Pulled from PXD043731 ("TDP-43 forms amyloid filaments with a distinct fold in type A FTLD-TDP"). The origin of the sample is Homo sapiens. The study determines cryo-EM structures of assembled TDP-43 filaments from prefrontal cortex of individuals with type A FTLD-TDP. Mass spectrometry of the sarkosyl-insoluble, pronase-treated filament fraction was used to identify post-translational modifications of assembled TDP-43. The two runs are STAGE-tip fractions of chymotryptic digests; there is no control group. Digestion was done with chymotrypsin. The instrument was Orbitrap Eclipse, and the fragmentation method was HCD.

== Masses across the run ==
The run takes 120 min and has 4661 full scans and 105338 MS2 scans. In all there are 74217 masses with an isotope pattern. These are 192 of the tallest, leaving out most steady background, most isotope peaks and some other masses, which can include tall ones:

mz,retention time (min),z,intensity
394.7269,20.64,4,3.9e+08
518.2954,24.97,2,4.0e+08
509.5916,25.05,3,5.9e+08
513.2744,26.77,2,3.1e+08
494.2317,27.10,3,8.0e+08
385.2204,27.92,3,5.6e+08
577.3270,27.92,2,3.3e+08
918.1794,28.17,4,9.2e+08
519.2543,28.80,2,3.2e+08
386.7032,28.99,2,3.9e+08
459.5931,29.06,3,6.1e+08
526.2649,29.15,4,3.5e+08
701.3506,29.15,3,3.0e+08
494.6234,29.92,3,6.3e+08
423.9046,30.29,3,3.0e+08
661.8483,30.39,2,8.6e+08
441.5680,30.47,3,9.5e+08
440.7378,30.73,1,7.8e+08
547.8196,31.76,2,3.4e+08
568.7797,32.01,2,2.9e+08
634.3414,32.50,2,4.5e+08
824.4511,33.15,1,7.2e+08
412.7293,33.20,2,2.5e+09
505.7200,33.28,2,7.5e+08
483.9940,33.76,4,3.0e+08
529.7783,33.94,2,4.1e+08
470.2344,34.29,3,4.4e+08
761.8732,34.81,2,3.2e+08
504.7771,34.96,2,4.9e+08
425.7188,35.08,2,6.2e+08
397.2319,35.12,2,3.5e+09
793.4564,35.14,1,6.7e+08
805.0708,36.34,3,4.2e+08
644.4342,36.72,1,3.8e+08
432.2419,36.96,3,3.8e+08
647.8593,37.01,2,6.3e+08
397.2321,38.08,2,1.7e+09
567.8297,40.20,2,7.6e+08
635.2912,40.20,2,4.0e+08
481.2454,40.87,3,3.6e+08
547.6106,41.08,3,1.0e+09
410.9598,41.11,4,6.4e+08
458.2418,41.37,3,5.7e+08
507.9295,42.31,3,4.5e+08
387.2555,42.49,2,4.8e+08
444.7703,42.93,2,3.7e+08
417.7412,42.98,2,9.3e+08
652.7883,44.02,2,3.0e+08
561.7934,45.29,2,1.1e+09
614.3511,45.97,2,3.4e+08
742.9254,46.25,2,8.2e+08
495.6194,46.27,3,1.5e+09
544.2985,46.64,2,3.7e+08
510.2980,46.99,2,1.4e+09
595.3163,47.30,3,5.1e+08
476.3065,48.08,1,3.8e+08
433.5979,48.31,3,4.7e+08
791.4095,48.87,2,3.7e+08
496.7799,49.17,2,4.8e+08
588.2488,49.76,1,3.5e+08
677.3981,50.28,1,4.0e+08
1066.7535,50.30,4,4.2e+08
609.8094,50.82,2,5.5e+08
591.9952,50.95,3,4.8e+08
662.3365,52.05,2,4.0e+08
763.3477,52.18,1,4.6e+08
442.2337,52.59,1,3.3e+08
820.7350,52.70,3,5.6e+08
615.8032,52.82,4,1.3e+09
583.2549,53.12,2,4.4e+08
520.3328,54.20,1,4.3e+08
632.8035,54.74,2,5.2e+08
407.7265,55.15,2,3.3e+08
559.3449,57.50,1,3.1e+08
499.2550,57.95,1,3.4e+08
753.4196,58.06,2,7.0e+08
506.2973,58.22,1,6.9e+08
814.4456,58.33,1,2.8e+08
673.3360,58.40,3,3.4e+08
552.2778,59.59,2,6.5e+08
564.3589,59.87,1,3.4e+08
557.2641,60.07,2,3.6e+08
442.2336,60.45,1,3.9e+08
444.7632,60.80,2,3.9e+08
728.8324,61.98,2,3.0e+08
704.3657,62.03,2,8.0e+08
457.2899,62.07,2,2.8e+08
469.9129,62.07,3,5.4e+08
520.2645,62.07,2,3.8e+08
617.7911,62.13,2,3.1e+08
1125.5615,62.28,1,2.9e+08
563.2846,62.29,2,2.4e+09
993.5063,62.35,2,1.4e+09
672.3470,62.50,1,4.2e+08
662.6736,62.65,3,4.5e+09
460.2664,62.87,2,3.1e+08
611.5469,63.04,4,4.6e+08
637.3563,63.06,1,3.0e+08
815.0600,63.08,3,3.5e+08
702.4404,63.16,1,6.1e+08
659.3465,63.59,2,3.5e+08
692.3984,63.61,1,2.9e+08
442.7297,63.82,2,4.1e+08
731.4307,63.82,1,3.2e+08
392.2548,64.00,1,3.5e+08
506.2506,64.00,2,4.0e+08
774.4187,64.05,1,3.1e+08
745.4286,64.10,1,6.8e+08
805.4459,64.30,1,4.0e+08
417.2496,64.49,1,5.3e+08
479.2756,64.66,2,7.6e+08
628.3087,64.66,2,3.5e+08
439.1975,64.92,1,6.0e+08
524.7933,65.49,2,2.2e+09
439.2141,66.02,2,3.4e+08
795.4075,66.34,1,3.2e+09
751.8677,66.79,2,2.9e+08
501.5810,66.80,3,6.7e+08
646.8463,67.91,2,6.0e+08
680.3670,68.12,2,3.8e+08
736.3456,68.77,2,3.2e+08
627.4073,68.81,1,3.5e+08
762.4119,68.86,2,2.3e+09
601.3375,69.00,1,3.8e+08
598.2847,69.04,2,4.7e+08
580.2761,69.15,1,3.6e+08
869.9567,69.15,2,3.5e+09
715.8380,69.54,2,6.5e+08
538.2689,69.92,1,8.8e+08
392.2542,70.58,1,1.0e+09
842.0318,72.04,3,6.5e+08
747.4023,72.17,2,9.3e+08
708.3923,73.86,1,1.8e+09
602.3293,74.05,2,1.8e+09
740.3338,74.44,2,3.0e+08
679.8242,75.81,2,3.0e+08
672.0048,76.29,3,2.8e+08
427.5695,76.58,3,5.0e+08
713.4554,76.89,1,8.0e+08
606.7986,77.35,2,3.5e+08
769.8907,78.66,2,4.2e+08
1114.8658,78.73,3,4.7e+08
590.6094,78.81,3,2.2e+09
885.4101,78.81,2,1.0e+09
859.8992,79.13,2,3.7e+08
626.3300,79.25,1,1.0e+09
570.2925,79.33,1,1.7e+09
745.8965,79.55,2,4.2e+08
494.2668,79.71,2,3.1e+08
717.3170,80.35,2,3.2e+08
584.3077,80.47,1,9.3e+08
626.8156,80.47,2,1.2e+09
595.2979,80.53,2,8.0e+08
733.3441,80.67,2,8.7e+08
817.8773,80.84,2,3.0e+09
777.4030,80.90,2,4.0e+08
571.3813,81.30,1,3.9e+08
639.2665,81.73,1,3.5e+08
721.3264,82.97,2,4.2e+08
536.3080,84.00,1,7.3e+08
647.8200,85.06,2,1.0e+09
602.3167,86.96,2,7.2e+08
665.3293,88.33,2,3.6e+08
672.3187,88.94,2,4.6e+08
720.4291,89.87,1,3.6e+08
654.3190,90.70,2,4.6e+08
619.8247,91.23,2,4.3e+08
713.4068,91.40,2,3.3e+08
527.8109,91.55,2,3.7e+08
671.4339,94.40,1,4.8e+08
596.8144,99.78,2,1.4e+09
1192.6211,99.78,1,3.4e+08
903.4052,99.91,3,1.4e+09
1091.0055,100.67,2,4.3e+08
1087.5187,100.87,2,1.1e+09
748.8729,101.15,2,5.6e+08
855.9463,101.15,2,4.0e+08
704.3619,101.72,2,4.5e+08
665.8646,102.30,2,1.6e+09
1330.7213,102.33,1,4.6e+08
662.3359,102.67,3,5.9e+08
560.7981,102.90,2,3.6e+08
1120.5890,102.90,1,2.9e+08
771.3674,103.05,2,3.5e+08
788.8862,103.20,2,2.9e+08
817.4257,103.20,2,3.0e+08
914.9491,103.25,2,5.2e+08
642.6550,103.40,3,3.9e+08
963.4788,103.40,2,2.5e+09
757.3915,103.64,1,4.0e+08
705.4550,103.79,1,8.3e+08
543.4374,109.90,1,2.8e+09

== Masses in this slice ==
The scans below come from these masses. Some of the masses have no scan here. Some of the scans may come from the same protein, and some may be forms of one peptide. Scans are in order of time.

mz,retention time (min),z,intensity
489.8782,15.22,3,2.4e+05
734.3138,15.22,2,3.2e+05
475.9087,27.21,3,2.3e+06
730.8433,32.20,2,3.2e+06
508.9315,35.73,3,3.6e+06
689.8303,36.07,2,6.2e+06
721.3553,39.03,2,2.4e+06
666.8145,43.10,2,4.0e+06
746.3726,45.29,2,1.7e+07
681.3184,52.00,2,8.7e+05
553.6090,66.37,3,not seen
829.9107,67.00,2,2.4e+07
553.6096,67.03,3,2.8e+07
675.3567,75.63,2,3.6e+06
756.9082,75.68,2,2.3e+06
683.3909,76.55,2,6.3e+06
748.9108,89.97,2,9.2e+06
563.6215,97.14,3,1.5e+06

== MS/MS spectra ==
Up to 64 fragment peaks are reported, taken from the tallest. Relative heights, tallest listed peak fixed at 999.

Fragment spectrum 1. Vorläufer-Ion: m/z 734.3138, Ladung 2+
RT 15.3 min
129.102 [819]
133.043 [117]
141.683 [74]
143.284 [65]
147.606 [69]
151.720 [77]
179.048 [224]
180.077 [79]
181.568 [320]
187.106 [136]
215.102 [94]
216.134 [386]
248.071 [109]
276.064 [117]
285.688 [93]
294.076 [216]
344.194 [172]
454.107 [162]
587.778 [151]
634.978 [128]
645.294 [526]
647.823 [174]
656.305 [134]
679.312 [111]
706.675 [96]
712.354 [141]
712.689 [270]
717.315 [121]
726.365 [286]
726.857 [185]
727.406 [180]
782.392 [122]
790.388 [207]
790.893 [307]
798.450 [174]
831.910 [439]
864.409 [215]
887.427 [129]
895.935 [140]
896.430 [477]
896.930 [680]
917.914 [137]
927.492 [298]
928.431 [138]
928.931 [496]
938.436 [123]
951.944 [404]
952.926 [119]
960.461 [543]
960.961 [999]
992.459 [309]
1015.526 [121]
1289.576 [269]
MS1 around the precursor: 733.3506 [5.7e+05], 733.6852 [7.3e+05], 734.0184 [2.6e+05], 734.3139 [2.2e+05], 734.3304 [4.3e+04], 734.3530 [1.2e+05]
Proposed peptide: DVVRKEAESC[Carbamidomethyl]DC[Carbamidomethyl]
Conf.: 99%
Next best: none
From: Tubulin beta-4B chain (TUBB4B, P68371) (or a close relative)
Explained peaks: 179.048 -> y1, 294.076 -> y2, 454.107 -> y3, 215.102 -> b2, 727.406 -> b6, 798.450 -> b7, 927.492 -> b8, 587.778 -> b10^2, 1289.576 -> b11, 645.294 -> b11^2, 276.064 -> y2-18, 187.106 -> a2, 133.043 -> immonium C(cam)

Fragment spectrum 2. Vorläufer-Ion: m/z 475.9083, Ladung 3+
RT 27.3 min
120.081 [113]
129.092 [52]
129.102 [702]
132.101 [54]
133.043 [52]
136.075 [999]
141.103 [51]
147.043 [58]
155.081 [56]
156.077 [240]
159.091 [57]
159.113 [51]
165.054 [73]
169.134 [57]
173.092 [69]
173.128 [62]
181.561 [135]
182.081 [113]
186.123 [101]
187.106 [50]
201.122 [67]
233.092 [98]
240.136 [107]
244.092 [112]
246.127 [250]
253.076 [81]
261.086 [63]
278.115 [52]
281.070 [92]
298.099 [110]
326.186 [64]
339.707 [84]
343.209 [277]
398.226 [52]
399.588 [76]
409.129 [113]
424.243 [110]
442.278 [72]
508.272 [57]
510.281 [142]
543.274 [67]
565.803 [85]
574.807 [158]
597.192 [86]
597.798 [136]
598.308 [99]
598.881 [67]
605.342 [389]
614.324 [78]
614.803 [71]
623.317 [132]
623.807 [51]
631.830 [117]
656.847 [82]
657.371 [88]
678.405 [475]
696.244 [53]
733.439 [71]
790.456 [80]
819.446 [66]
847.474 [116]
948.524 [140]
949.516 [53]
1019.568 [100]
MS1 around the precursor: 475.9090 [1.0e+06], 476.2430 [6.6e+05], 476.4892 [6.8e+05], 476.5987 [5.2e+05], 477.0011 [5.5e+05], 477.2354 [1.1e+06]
Proposed peptide: YNEATGGKYVPRA
Conf.: 99%
Next best: none
From: Tubulin beta-4B chain (TUBB4B, P68371) (or a close relative)
Explained peaks: 343.209 -> y3, 442.278 -> y4, 605.342 -> y5, 733.439 -> y6, 790.456 -> y7, 847.474 -> y8, 424.243 -> y8^2, 948.524 -> y9, 1019.568 -> y10, 510.281 -> y10^2, 574.807 -> y11^2, 631.830 -> y12^2, 278.115 -> b2, 326.186 -> y3-17, 565.803 -> y11-18^2, 623.317 -> y12-17^2, 261.086 -> b2-17, 136.075 -> immonium Y

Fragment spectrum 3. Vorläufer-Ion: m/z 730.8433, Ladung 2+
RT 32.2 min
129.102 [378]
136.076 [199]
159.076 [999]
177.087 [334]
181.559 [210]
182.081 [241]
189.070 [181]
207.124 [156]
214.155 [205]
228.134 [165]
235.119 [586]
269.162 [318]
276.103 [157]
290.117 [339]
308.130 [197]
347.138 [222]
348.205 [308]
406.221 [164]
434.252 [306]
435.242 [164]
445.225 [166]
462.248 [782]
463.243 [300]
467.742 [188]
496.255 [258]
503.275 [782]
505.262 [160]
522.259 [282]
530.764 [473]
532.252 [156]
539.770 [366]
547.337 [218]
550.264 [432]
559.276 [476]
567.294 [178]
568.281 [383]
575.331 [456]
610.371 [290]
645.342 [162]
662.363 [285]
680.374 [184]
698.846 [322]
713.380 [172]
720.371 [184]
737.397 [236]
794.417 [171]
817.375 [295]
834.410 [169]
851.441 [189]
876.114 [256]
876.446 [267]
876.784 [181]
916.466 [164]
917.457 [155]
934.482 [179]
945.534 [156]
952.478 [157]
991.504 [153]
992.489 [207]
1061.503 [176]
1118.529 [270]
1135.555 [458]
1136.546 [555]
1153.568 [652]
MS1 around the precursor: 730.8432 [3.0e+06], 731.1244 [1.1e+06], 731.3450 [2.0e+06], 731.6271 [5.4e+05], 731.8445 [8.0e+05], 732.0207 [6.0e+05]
Proposed peptide: QLTHSLGGGTGSGMGT
Conf.: 99%
Next best: none
From: Tubulin beta-4B chain (TUBB4B, P68371) (or a close relative)
Explained peaks: 177.087 -> y2, 308.130 -> y3, 567.294 -> b5, 680.374 -> b6, 737.397 -> b7, 794.417 -> b8, 851.441 -> b9, 952.478 -> b10, 505.262 -> b11^2, 1153.568 -> b13, 159.076 -> y2-18, 290.117 -> y3-18, 347.138 -> y4-18, 462.248 -> b4-18, 550.264 -> b5-17, 662.363 -> b6-18, 720.371 -> b7-17, 834.410 -> b9-17, 934.482 -> b10-18, 467.742 -> b10-18^2, 991.504 -> b11-18, 992.489 -> b11-17, 496.255 -> b11-18^2, 539.770 -> b12-18^2, 1135.555 -> b13-18, 1136.546 -> b13-17, 568.281 -> b13-18^2, 214.155 -> a2, 189.070 -> internal GM, 228.134 -> internal LGG, 276.103 -> internal SGM

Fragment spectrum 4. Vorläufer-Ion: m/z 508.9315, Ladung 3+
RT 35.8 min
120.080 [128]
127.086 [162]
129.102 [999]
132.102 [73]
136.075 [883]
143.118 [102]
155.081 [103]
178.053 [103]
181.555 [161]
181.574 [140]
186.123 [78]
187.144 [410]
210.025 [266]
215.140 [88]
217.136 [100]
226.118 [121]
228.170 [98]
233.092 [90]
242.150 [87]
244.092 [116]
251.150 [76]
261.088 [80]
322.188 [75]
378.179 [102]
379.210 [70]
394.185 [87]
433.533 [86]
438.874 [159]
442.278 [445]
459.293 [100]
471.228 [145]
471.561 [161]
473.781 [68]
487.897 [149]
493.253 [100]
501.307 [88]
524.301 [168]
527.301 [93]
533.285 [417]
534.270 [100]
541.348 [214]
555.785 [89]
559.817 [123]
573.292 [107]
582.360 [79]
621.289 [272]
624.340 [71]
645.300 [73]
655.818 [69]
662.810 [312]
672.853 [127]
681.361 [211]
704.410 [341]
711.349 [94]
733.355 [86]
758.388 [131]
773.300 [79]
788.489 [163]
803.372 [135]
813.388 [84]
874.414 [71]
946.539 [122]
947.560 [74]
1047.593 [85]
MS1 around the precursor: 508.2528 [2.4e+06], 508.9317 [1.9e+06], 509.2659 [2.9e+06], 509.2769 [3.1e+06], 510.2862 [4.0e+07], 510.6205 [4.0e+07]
Against scan 2, this peptide measures about 99.07 Da heavier. Moved by the same mass, divided by the ion's charge: that scan's y3 to 442.278 (y4 here), y4 to 541.348 (y5 here), y5 to 704.410 (y6 here), y8 to 946.539 (y9 here), y8^2 to 473.781 (y9^2 here).
Proposed peptide: YNEATGGKYVPRAV
Conf.: 99%
Next best: none
From: Tubulin beta-4B chain (TUBB4B, P68371)
Explained peaks: 442.278 -> y4, 541.348 -> y5, 704.410 -> y6, 946.539 -> y9, 473.781 -> y9^2, 1047.593 -> y10, 524.301 -> y10^2, 559.817 -> y11^2, 624.340 -> y12^2, 681.361 -> y13^2, 672.853 -> y13-17^2, 261.088 -> b2-17, 803.372 -> b8-18, 136.075 -> immonium Y

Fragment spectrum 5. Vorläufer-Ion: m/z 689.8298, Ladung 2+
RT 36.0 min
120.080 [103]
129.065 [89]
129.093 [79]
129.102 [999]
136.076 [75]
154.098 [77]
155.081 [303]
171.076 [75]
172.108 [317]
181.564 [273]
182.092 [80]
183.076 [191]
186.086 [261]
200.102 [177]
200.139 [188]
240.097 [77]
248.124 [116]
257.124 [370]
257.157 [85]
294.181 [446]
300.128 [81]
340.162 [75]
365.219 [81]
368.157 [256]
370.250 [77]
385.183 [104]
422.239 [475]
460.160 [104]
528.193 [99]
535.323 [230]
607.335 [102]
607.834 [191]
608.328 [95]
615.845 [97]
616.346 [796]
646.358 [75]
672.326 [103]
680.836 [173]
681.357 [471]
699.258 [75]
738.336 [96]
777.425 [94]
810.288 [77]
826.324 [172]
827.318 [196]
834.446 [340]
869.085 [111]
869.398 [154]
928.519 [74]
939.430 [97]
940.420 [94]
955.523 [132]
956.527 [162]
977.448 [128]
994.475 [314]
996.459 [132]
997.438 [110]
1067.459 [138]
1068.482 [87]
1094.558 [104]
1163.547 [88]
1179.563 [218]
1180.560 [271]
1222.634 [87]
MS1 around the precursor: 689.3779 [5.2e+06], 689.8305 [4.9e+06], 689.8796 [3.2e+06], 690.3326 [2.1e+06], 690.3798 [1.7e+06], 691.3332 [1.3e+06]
Proposed peptide: QAGQC[Carbamidomethyl]GNQIGAKF
Conf.: 99%
Next best: none
From: Tubulin beta-4B chain (TUBB4B, P68371) (or a close relative)
Explained peaks: 294.181 -> y2, 365.219 -> y3, 422.239 -> y4, 535.323 -> y5, 777.425 -> y7, 834.446 -> y8, 994.475 -> y9, 1179.563 -> y11, 200.102 -> b2, 257.124 -> b3, 385.183 -> b4, 646.358 -> y6-17, 977.448 -> y9-17, 182.092 -> b2-18, 183.076 -> b2-17, 240.097 -> b3-17, 368.157 -> b4-17, 699.258 -> b7-17, 826.324 -> b8-18, 1067.459 -> b11-18, 172.108 -> a2, 129.065 -> internal AG, 186.086 -> internal GQ, 200.139 -> internal AK, 300.128 -> internal GNQ, 460.160 -> internal QC[Carbamidomethyl]GN, 120.080 -> immonium F, 1180.560 -> y11 M+1

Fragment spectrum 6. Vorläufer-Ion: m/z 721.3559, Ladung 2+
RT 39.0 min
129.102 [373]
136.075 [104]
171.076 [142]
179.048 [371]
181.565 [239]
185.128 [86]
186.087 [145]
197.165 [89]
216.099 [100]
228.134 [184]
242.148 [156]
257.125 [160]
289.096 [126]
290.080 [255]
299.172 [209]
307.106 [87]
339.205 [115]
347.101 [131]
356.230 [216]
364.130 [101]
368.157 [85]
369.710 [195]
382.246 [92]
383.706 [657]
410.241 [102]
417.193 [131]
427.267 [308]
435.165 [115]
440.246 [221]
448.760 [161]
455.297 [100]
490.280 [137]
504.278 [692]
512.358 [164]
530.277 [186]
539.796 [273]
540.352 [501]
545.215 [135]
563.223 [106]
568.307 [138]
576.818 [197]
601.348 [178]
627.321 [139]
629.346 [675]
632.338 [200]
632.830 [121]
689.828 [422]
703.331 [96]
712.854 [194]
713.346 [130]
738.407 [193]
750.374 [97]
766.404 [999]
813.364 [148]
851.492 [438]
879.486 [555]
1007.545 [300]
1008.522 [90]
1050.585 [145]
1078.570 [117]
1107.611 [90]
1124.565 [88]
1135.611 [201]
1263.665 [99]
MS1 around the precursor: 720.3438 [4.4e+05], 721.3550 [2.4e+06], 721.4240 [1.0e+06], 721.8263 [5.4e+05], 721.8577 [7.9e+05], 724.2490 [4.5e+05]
Proposed peptide: MREIVHIQAGQC[Carbamidomethyl]
Conf.: 50%
Next best: MREIVHLQAGQC[Carbamidomethyl] 50%
From: Tubulin beta-4B chain (TUBB4B, P68371) (or a close relative)
Explained peaks (top candidate): 179.048 -> y1, 307.106 -> y2, 364.130 -> y3, 435.165 -> y4, 563.223 -> y5, 813.364 -> y7, 417.193 -> b3, 530.277 -> b4, 629.346 -> b5, 766.404 -> b6, 383.706 -> b6^2, 879.486 -> b7, 440.246 -> b7^2, 1007.545 -> b8, 504.278 -> b8^2, 1078.570 -> b9, 539.796 -> b9^2, 1135.611 -> b10, 568.307 -> b10^2, 1263.665 -> b11, 632.338 -> b11^2, 289.096 -> y2-18, 290.080 -> y2-17, 347.101 -> y3-17, 601.348 -> a5, 738.407 -> a6, 851.492 -> a7, 1050.585 -> a9, 1107.611 -> a10, 712.854 -> prec-17^2, 186.087 -> internal GQ, 242.148 -> internal IQ, 257.125 -> internal QAG

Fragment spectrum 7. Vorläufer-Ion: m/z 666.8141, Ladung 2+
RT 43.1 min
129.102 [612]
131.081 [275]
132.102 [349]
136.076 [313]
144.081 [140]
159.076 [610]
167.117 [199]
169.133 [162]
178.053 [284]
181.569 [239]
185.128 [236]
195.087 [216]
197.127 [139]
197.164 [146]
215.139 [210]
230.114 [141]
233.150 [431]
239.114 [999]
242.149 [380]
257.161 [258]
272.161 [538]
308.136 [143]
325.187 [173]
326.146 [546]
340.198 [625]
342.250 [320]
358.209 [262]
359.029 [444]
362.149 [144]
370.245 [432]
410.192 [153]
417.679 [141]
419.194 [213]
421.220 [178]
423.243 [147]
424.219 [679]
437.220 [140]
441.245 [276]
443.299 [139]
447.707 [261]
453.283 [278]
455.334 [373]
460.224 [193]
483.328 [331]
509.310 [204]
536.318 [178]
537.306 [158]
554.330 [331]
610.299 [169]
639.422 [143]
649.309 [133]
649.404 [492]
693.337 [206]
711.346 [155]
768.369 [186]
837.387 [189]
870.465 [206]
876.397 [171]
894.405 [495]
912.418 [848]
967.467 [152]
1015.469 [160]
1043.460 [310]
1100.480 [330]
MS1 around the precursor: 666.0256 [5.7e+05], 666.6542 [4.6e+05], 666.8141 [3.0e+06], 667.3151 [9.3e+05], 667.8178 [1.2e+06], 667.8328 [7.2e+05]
Proposed peptide: THSLGGGTGSGMGTL
Conf.: 99%
Next best: none
From: Tubulin beta-4B chain (TUBB4B, P68371) (or a close relative)
Explained peaks: 132.102 -> y1, 233.150 -> y2, 837.387 -> y10, 894.405 -> y11, 239.114 -> b2, 326.146 -> b3, 610.299 -> b7, 711.346 -> b8, 768.369 -> b9, 912.418 -> b11, 1043.460 -> b12, 1100.480 -> b13, 215.139 -> y2-18, 272.161 -> y3-18, 460.224 -> y5-18, 876.397 -> y11-18, 308.136 -> b3-18, 421.220 -> b4-18, 693.337 -> b8-18, 419.194 -> b10-18^2, 447.707 -> b11-18^2, 1015.469 -> a12

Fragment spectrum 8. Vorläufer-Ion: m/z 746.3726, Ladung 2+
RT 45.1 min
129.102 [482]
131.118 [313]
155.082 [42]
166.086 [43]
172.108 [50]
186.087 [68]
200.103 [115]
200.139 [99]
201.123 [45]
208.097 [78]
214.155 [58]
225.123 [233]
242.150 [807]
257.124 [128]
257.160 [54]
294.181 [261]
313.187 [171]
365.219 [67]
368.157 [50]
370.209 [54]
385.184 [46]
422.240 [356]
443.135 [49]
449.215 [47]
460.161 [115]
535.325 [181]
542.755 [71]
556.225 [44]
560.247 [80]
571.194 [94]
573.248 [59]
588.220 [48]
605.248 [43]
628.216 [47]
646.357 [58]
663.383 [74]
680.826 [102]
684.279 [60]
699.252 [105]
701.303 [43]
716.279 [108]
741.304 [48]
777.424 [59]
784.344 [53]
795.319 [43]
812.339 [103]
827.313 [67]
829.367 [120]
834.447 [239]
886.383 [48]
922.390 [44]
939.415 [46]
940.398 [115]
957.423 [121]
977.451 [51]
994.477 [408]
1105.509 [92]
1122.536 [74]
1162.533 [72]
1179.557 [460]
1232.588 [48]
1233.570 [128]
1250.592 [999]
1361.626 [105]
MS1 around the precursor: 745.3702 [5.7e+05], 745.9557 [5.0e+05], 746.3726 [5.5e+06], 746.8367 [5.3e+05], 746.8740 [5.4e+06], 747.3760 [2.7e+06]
Proposed peptide: IQAGQC[Carbamidomethyl]GNQIGAKF
Conf.: 50%
Next best: LQAGQC[Carbamidomethyl]GNQIGAKF 50%
From: Tubulin beta-4B chain (TUBB4B, P68371) (or a close relative)
Explained peaks (top candidate): 166.086 -> y1, 294.181 -> y2, 365.219 -> y3, 422.240 -> y4, 535.325 -> y5, 663.383 -> y6, 777.424 -> y7, 834.447 -> y8, 994.477 -> y9, 1122.536 -> y10, 1179.557 -> y11, 1250.592 -> y12, 242.150 -> b2, 313.187 -> b3, 370.209 -> b4, 829.367 -> b8, 957.423 -> b9, 646.357 -> y6-17, 977.451 -> y9-17, 1105.509 -> y10-17, 1162.533 -> y11-17, 1233.570 -> y12-17, 1361.626 -> y13-17, 225.123 -> b2-17, 812.339 -> b8-17, 939.415 -> b9-18, 940.398 -> b9-17, 214.155 -> a2, 172.108 -> internal QA-28, 186.087 -> internal GQ, 200.103 -> internal QA, 200.139 -> internal AK, 257.124 -> internal QAG, 257.160 -> internal GAK, 385.184 -> internal QAGQ, 460.161 -> internal QC[Carbamidomethyl]GN

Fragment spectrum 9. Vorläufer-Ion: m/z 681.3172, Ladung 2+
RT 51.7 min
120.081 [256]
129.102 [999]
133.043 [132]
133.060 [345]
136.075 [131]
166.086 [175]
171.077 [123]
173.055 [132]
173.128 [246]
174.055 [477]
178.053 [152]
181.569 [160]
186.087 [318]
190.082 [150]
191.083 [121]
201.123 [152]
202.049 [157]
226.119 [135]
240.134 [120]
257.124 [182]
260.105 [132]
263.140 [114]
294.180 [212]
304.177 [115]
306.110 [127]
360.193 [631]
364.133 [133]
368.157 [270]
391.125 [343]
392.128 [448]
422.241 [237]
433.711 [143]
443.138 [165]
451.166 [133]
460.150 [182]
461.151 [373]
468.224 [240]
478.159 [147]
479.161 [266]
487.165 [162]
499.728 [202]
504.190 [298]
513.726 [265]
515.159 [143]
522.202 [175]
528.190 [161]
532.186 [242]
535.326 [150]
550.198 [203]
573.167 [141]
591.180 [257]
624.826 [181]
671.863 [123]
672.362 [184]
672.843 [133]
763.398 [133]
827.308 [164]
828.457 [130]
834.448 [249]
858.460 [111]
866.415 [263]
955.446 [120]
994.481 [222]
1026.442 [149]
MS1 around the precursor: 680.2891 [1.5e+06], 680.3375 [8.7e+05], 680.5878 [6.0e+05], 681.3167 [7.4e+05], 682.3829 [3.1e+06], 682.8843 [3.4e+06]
Relative to scan 5, the neutral mass is about 17.03 Da lighter. Shared peaks include that scan's y2, y4, y5, y8 and y9. Moved by the same mass: scan 5's b4 to 368.157.
Proposed peptide: [Gln->pyro-Glu]-QAGQC[Carbamidomethyl]GNQIGAKF
Conf.: 99%
Next best: none
From: Tubulin beta-4B chain (TUBB4B, P68371) (or a close relative)
Explained peaks: 166.086 -> y1, 294.180 -> y2, 422.241 -> y4, 535.326 -> y5, 834.448 -> y8, 994.481 -> y9, 368.157 -> b4, 528.190 -> b5, 827.308 -> b8, 120.081 -> immonium F, 133.043 -> immonium C(cam)

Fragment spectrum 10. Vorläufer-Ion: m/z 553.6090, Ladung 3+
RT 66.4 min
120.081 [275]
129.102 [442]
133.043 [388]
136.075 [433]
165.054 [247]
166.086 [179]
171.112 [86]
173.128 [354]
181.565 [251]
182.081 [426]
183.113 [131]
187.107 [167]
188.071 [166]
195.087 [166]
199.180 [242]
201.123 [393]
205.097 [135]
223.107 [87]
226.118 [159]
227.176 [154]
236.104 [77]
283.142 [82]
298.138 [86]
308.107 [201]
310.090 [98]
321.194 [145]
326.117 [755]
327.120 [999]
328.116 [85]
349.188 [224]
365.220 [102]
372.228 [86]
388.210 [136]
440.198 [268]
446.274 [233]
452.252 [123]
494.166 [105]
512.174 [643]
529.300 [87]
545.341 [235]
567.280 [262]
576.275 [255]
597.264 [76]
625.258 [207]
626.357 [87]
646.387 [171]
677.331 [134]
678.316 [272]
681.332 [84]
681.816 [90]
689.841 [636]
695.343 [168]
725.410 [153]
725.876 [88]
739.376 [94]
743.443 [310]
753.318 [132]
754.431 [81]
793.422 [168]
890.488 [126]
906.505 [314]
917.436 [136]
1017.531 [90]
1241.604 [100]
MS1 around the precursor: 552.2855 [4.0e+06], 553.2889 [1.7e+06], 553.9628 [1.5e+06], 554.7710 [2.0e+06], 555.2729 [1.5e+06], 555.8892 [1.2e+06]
Proposed peptide: HGDSDLQLERINVY
Conf.: 99%
Next best: none
From: Tubulin beta-4B chain (TUBB4B, P68371) (or a close relative)
Explained peaks: 182.081 -> y1, 793.422 -> y6, 906.505 -> y7, 195.087 -> b2, 512.174 -> b5, 625.258 -> b6, 753.318 -> b7, 576.275 -> b10^2, 689.841 -> b12^2, 739.376 -> b13^2, 388.210 -> y6-18^2, 1017.531 -> y8-17, 494.166 -> b5-18, 681.332 -> b12-17^2, 597.264 -> a6, 136.075 -> immonium Y

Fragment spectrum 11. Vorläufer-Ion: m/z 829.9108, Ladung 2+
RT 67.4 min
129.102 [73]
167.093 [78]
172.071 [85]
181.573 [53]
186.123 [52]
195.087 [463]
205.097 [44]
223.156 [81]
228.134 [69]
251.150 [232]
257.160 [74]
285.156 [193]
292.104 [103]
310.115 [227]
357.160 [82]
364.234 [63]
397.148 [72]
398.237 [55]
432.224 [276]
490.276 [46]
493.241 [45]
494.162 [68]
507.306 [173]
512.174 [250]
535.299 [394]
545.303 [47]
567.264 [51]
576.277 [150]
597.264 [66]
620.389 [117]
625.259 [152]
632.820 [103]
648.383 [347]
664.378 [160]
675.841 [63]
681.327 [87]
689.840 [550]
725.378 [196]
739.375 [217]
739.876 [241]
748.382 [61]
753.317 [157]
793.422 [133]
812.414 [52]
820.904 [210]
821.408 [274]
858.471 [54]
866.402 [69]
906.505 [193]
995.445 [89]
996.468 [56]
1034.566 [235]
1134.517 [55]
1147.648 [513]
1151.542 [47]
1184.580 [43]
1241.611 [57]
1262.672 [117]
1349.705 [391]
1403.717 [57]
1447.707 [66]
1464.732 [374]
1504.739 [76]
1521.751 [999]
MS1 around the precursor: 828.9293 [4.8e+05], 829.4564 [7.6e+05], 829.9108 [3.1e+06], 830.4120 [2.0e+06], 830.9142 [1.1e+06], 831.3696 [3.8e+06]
Same neutral mass as scan 10, in a different charge state. Recurring here: scan 10's b5, b6, b7, b10^2, b12^2, b13^2, y6 and y7.
Proposed peptide: HGDSDLQLERINVY
Conf.: 99%
Next best: none
From: Tubulin beta-4B chain (TUBB4B, P68371) (or a close relative)
Explained peaks: 664.378 -> y5, 793.422 -> y6, 906.505 -> y7, 1034.566 -> y8, 1147.648 -> y9, 1262.672 -> y10, 1349.705 -> y11, 1464.732 -> y12, 1521.751 -> y13, 195.087 -> b2, 310.115 -> b3, 397.148 -> b4, 512.174 -> b5, 625.259 -> b6, 753.317 -> b7, 866.402 -> b8, 995.445 -> b9, 1151.542 -> b10, 576.277 -> b10^2, 632.820 -> b11^2, 689.840 -> b12^2, 739.375 -> b13^2, 1447.707 -> y12-17, 1504.739 -> y13-17, 292.104 -> b3-18, 494.162 -> b5-18, 1134.517 -> b10-17, 681.327 -> b12-17^2, 167.093 -> a2, 597.264 -> a6, 820.904 -> prec-18^2, 228.134 -> internal IN, 739.876 -> b13^2 M+1, 821.408 -> prec-18^2 M+1

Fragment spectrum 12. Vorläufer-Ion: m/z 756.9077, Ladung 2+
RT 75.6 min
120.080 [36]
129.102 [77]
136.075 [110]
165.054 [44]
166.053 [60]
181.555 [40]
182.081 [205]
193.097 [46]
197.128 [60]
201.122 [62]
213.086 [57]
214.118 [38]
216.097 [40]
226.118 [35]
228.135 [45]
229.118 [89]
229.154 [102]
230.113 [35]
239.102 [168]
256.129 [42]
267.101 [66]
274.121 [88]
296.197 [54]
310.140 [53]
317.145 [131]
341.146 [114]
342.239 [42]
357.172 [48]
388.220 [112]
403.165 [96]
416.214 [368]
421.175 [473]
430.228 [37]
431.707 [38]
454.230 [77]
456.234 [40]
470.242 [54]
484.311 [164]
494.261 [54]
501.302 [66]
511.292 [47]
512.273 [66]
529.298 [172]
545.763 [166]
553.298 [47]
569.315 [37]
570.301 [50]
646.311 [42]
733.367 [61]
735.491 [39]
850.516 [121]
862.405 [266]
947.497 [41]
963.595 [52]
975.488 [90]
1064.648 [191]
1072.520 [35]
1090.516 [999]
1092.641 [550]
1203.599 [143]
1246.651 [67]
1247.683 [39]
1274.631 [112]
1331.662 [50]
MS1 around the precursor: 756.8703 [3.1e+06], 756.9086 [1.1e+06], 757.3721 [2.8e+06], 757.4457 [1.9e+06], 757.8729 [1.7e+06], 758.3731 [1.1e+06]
Proposed peptide: VPRAVLVDLEPGTM[Oxidation]
Conf.: 95%
Next best: none
From: Tubulin beta-4B chain (TUBB4B, P68371) (or a close relative)
Explained peaks: 166.053 -> y1, 267.101 -> y2, 421.175 -> y4, 197.128 -> b2, 735.491 -> b7, 850.516 -> b8, 963.595 -> b9, 1092.641 -> b10, 403.165 -> y4-18, 1064.648 -> a10, 256.129 -> internal PGT

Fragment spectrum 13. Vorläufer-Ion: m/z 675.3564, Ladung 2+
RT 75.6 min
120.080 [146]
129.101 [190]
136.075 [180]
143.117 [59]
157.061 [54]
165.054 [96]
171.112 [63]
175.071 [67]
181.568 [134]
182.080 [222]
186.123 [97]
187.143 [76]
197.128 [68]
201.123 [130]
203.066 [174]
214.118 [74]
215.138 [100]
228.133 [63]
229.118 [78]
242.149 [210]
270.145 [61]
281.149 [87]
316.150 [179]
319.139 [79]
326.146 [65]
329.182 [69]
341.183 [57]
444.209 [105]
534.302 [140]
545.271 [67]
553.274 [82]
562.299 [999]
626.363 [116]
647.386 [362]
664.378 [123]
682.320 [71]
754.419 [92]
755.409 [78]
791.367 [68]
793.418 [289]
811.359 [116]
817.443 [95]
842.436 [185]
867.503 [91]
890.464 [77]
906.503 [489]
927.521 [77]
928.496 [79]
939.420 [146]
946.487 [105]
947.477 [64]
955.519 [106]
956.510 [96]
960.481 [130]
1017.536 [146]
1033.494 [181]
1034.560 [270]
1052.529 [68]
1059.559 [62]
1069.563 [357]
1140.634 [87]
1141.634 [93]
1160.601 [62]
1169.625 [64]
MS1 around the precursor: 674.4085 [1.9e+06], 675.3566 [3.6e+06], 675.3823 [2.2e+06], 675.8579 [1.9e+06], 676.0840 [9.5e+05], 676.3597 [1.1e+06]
Compared with scan 10, the neutral mass is about 309.11 Da lighter. Shared peaks include scan 10's y1, y6 and y7. Moved by the same mass: that scan's b5 to 203.066 (b2 here), b6 to 316.150 (b3 here), b7 to 444.209 (b4 here).
Proposed peptide: SDLQLERINVY
Conf.: 99%
Next best: none
From: Tubulin beta-4B chain (TUBB4B, P68371) (or a close relative)
Explained peaks: 182.080 -> y1, 281.149 -> y2, 664.378 -> y5, 793.418 -> y6, 906.503 -> y7, 1034.560 -> y8, 203.066 -> b2, 316.150 -> b3, 444.209 -> b4, 842.436 -> b7, 955.519 -> b8, 1069.563 -> b9, 1017.536 -> y8-17, 1052.529 -> b9-17, 175.071 -> a2, 927.521 -> a8, 136.075 -> immonium Y

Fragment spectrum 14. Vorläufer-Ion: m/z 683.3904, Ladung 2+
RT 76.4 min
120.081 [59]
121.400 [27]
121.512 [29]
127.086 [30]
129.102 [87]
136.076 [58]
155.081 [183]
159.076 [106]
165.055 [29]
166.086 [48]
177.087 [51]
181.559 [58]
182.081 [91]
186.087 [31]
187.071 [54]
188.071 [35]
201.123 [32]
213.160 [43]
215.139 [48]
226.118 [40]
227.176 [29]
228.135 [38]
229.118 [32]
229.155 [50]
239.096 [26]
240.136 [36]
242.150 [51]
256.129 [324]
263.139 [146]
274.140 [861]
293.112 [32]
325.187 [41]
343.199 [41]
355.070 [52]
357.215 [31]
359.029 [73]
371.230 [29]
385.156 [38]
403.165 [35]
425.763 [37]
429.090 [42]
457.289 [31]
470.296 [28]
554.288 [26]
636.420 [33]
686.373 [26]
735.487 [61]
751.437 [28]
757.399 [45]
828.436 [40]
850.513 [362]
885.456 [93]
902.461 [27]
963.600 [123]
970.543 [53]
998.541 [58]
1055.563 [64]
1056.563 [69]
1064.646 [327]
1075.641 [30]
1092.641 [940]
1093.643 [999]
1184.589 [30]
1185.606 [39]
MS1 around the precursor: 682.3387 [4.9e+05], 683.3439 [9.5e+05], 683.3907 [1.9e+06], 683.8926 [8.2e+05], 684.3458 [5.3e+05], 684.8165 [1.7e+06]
Compared with scan 12, this peptide measures about 147.03 Da lighter. Recurring here: that scan's b7, b8, b9 and b10. Moved by the same mass: that scan's y4 to 274.140 (y3 here).
Proposed peptide: VPRAVLVDLEPGT
Conf.: 99%
Next best: none
From: Tubulin beta-4B chain (TUBB4B, P68371) (or a close relative)
Explained peaks: 177.087 -> y2, 274.140 -> y3, 636.420 -> b6, 735.487 -> b7, 850.513 -> b8, 425.763 -> b8^2, 963.600 -> b9, 1092.641 -> b10, 159.076 -> y2-18, 256.129 -> y3-18, 1064.646 -> a10, 127.086 -> internal PG-28, 155.081 -> internal PG, 201.123 -> internal DL-28, 213.160 -> internal VL, 229.118 -> internal DL, 1093.643 -> b10 M+1

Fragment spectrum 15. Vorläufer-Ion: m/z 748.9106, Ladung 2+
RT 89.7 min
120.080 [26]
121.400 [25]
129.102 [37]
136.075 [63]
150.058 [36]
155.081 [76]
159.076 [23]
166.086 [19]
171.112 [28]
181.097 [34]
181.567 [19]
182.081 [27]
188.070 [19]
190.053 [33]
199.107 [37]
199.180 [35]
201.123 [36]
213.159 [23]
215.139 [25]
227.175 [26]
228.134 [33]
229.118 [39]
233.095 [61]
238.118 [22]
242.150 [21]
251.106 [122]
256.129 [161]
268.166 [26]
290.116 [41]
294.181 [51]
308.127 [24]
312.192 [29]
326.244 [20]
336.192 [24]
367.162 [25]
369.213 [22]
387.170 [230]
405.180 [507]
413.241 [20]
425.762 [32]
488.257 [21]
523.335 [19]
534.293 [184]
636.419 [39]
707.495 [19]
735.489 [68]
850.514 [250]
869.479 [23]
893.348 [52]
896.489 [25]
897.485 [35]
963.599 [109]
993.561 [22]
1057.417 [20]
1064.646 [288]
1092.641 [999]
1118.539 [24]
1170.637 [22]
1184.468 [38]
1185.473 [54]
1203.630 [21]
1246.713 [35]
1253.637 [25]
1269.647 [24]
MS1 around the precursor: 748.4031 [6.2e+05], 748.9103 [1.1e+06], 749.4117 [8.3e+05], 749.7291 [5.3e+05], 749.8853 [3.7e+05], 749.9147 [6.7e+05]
Against scan 12, the neutral mass is about 15.99 Da lighter. Shared peaks include scan 12's b7, b8, b9 and b10. Shifted by that mass: scan 12's y1 to 150.058, y2 to 251.106, y4 to 405.180.
Proposed peptide: VPRAVLVDLEPGTM
Conf.: 99%
Next best: none
From: Tubulin beta-4B chain (TUBB4B, P68371) (or a close relative)
Explained peaks: 150.058 -> y1, 251.106 -> y2, 308.127 -> y3, 405.180 -> y4, 523.335 -> b5, 636.419 -> b6, 735.489 -> b7, 850.514 -> b8, 425.762 -> b8^2, 963.599 -> b9, 1092.641 -> b10, 1246.713 -> b12, 233.095 -> y2-18, 290.116 -> y3-18, 387.170 -> y4-18, 707.495 -> a7, 1064.646 -> a10, 155.081 -> internal PG, 159.076 -> internal GT, 171.112 -> internal AV, 201.123 -> internal DL-28, 213.159 -> internal VL, 229.118 -> internal DL, 238.118 -> internal PGT-18, 256.129 -> internal PGT

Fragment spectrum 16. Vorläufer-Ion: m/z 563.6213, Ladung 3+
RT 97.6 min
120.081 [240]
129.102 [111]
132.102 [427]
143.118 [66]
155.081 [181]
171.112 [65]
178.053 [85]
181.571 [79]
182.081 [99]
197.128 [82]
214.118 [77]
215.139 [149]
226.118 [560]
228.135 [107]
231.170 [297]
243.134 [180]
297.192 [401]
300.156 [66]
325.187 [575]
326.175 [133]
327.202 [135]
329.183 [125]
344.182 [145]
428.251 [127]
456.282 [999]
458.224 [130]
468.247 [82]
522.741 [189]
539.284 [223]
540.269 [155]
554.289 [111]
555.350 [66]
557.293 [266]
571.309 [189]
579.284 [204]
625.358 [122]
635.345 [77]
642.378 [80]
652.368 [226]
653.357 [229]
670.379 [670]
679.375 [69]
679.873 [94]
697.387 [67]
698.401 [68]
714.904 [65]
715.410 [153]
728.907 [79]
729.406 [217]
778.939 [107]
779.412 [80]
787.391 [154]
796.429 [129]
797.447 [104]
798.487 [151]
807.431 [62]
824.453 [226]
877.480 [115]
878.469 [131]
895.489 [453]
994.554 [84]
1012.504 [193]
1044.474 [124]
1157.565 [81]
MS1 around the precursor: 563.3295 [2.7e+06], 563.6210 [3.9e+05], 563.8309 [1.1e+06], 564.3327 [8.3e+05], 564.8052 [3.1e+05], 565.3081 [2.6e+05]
Proposed peptide: AKGHYTEGAELVDSVL
Conf.: 90%
Next best: none
From: Tubulin beta-4B chain (TUBB4B, P68371) (or a close relative)
Explained peaks: 132.102 -> y1, 231.170 -> y2, 557.293 -> b5, 458.224 -> b9^2, 1044.474 -> b10, 522.741 -> b10^2, 1157.565 -> b11, 579.284 -> b11^2, 120.081 -> b3-18^2

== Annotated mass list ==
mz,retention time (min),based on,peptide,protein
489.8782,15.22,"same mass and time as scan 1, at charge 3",DVVRKEAESC[Carbamidomethyl]DC[Carbamidomethyl],TUBB4B (or a close relative)
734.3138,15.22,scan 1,DVVRKEAESC[Carbamidomethyl]DC[Carbamidomethyl],TUBB4B (or a close relative)
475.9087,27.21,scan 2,YNEATGGKYVPRA,TUBB4B (or a close relative)
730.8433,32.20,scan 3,QLTHSLGGGTGSGMGT,TUBB4B (or a close relative)
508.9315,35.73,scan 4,YNEATGGKYVPRAV,TUBB4B
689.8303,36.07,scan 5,QAGQC[Carbamidomethyl]GNQIGAKF,TUBB4B (or a close relative)
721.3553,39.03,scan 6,MREIVHIQAGQC[Carbamidomethyl] (I or L uncertain),TUBB4B (or a close relative)
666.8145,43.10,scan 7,THSLGGGTGSGMGTL,TUBB4B (or a close relative)
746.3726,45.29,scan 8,IQAGQC[Carbamidomethyl]GNQIGAKF (I or L uncertain),TUBB4B (or a close relative)
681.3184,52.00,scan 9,[Gln->pyro-Glu]-QAGQC[Carbamidomethyl]GNQIGAKF,TUBB4B (or a close relative)
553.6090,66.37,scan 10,HGDSDLQLERINVY,TUBB4B (or a close relative)
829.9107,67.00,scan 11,HGDSDLQLERINVY,TUBB4B (or a close relative)
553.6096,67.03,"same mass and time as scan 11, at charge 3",HGDSDLQLERINVY,TUBB4B (or a close relative)
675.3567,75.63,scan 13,SDLQLERINVY,TUBB4B (or a close relative)
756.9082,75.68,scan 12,VPRAVLVDLEPGTM[Oxidation],TUBB4B (or a close relative)
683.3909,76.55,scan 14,VPRAVLVDLEPGT,TUBB4B (or a close relative)
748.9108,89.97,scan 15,VPRAVLVDLEPGTM,TUBB4B (or a close relative)
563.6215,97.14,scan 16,AKGHYTEGAELVDSVL,TUBB4B (or a close relative)

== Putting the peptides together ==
- Scans 1, 2, 3, 4, 5, 6, 7, 8, 9, 10, 11, 12, 13, 14, 15 and 16: 13 peptides of Tubulin beta-4B chain (TUBB4B, P68371). These scans cover residues 1-20, 37-73, 102-129 and 134-150 of its 445 residues. 12 of the peptides could also come from a close relative.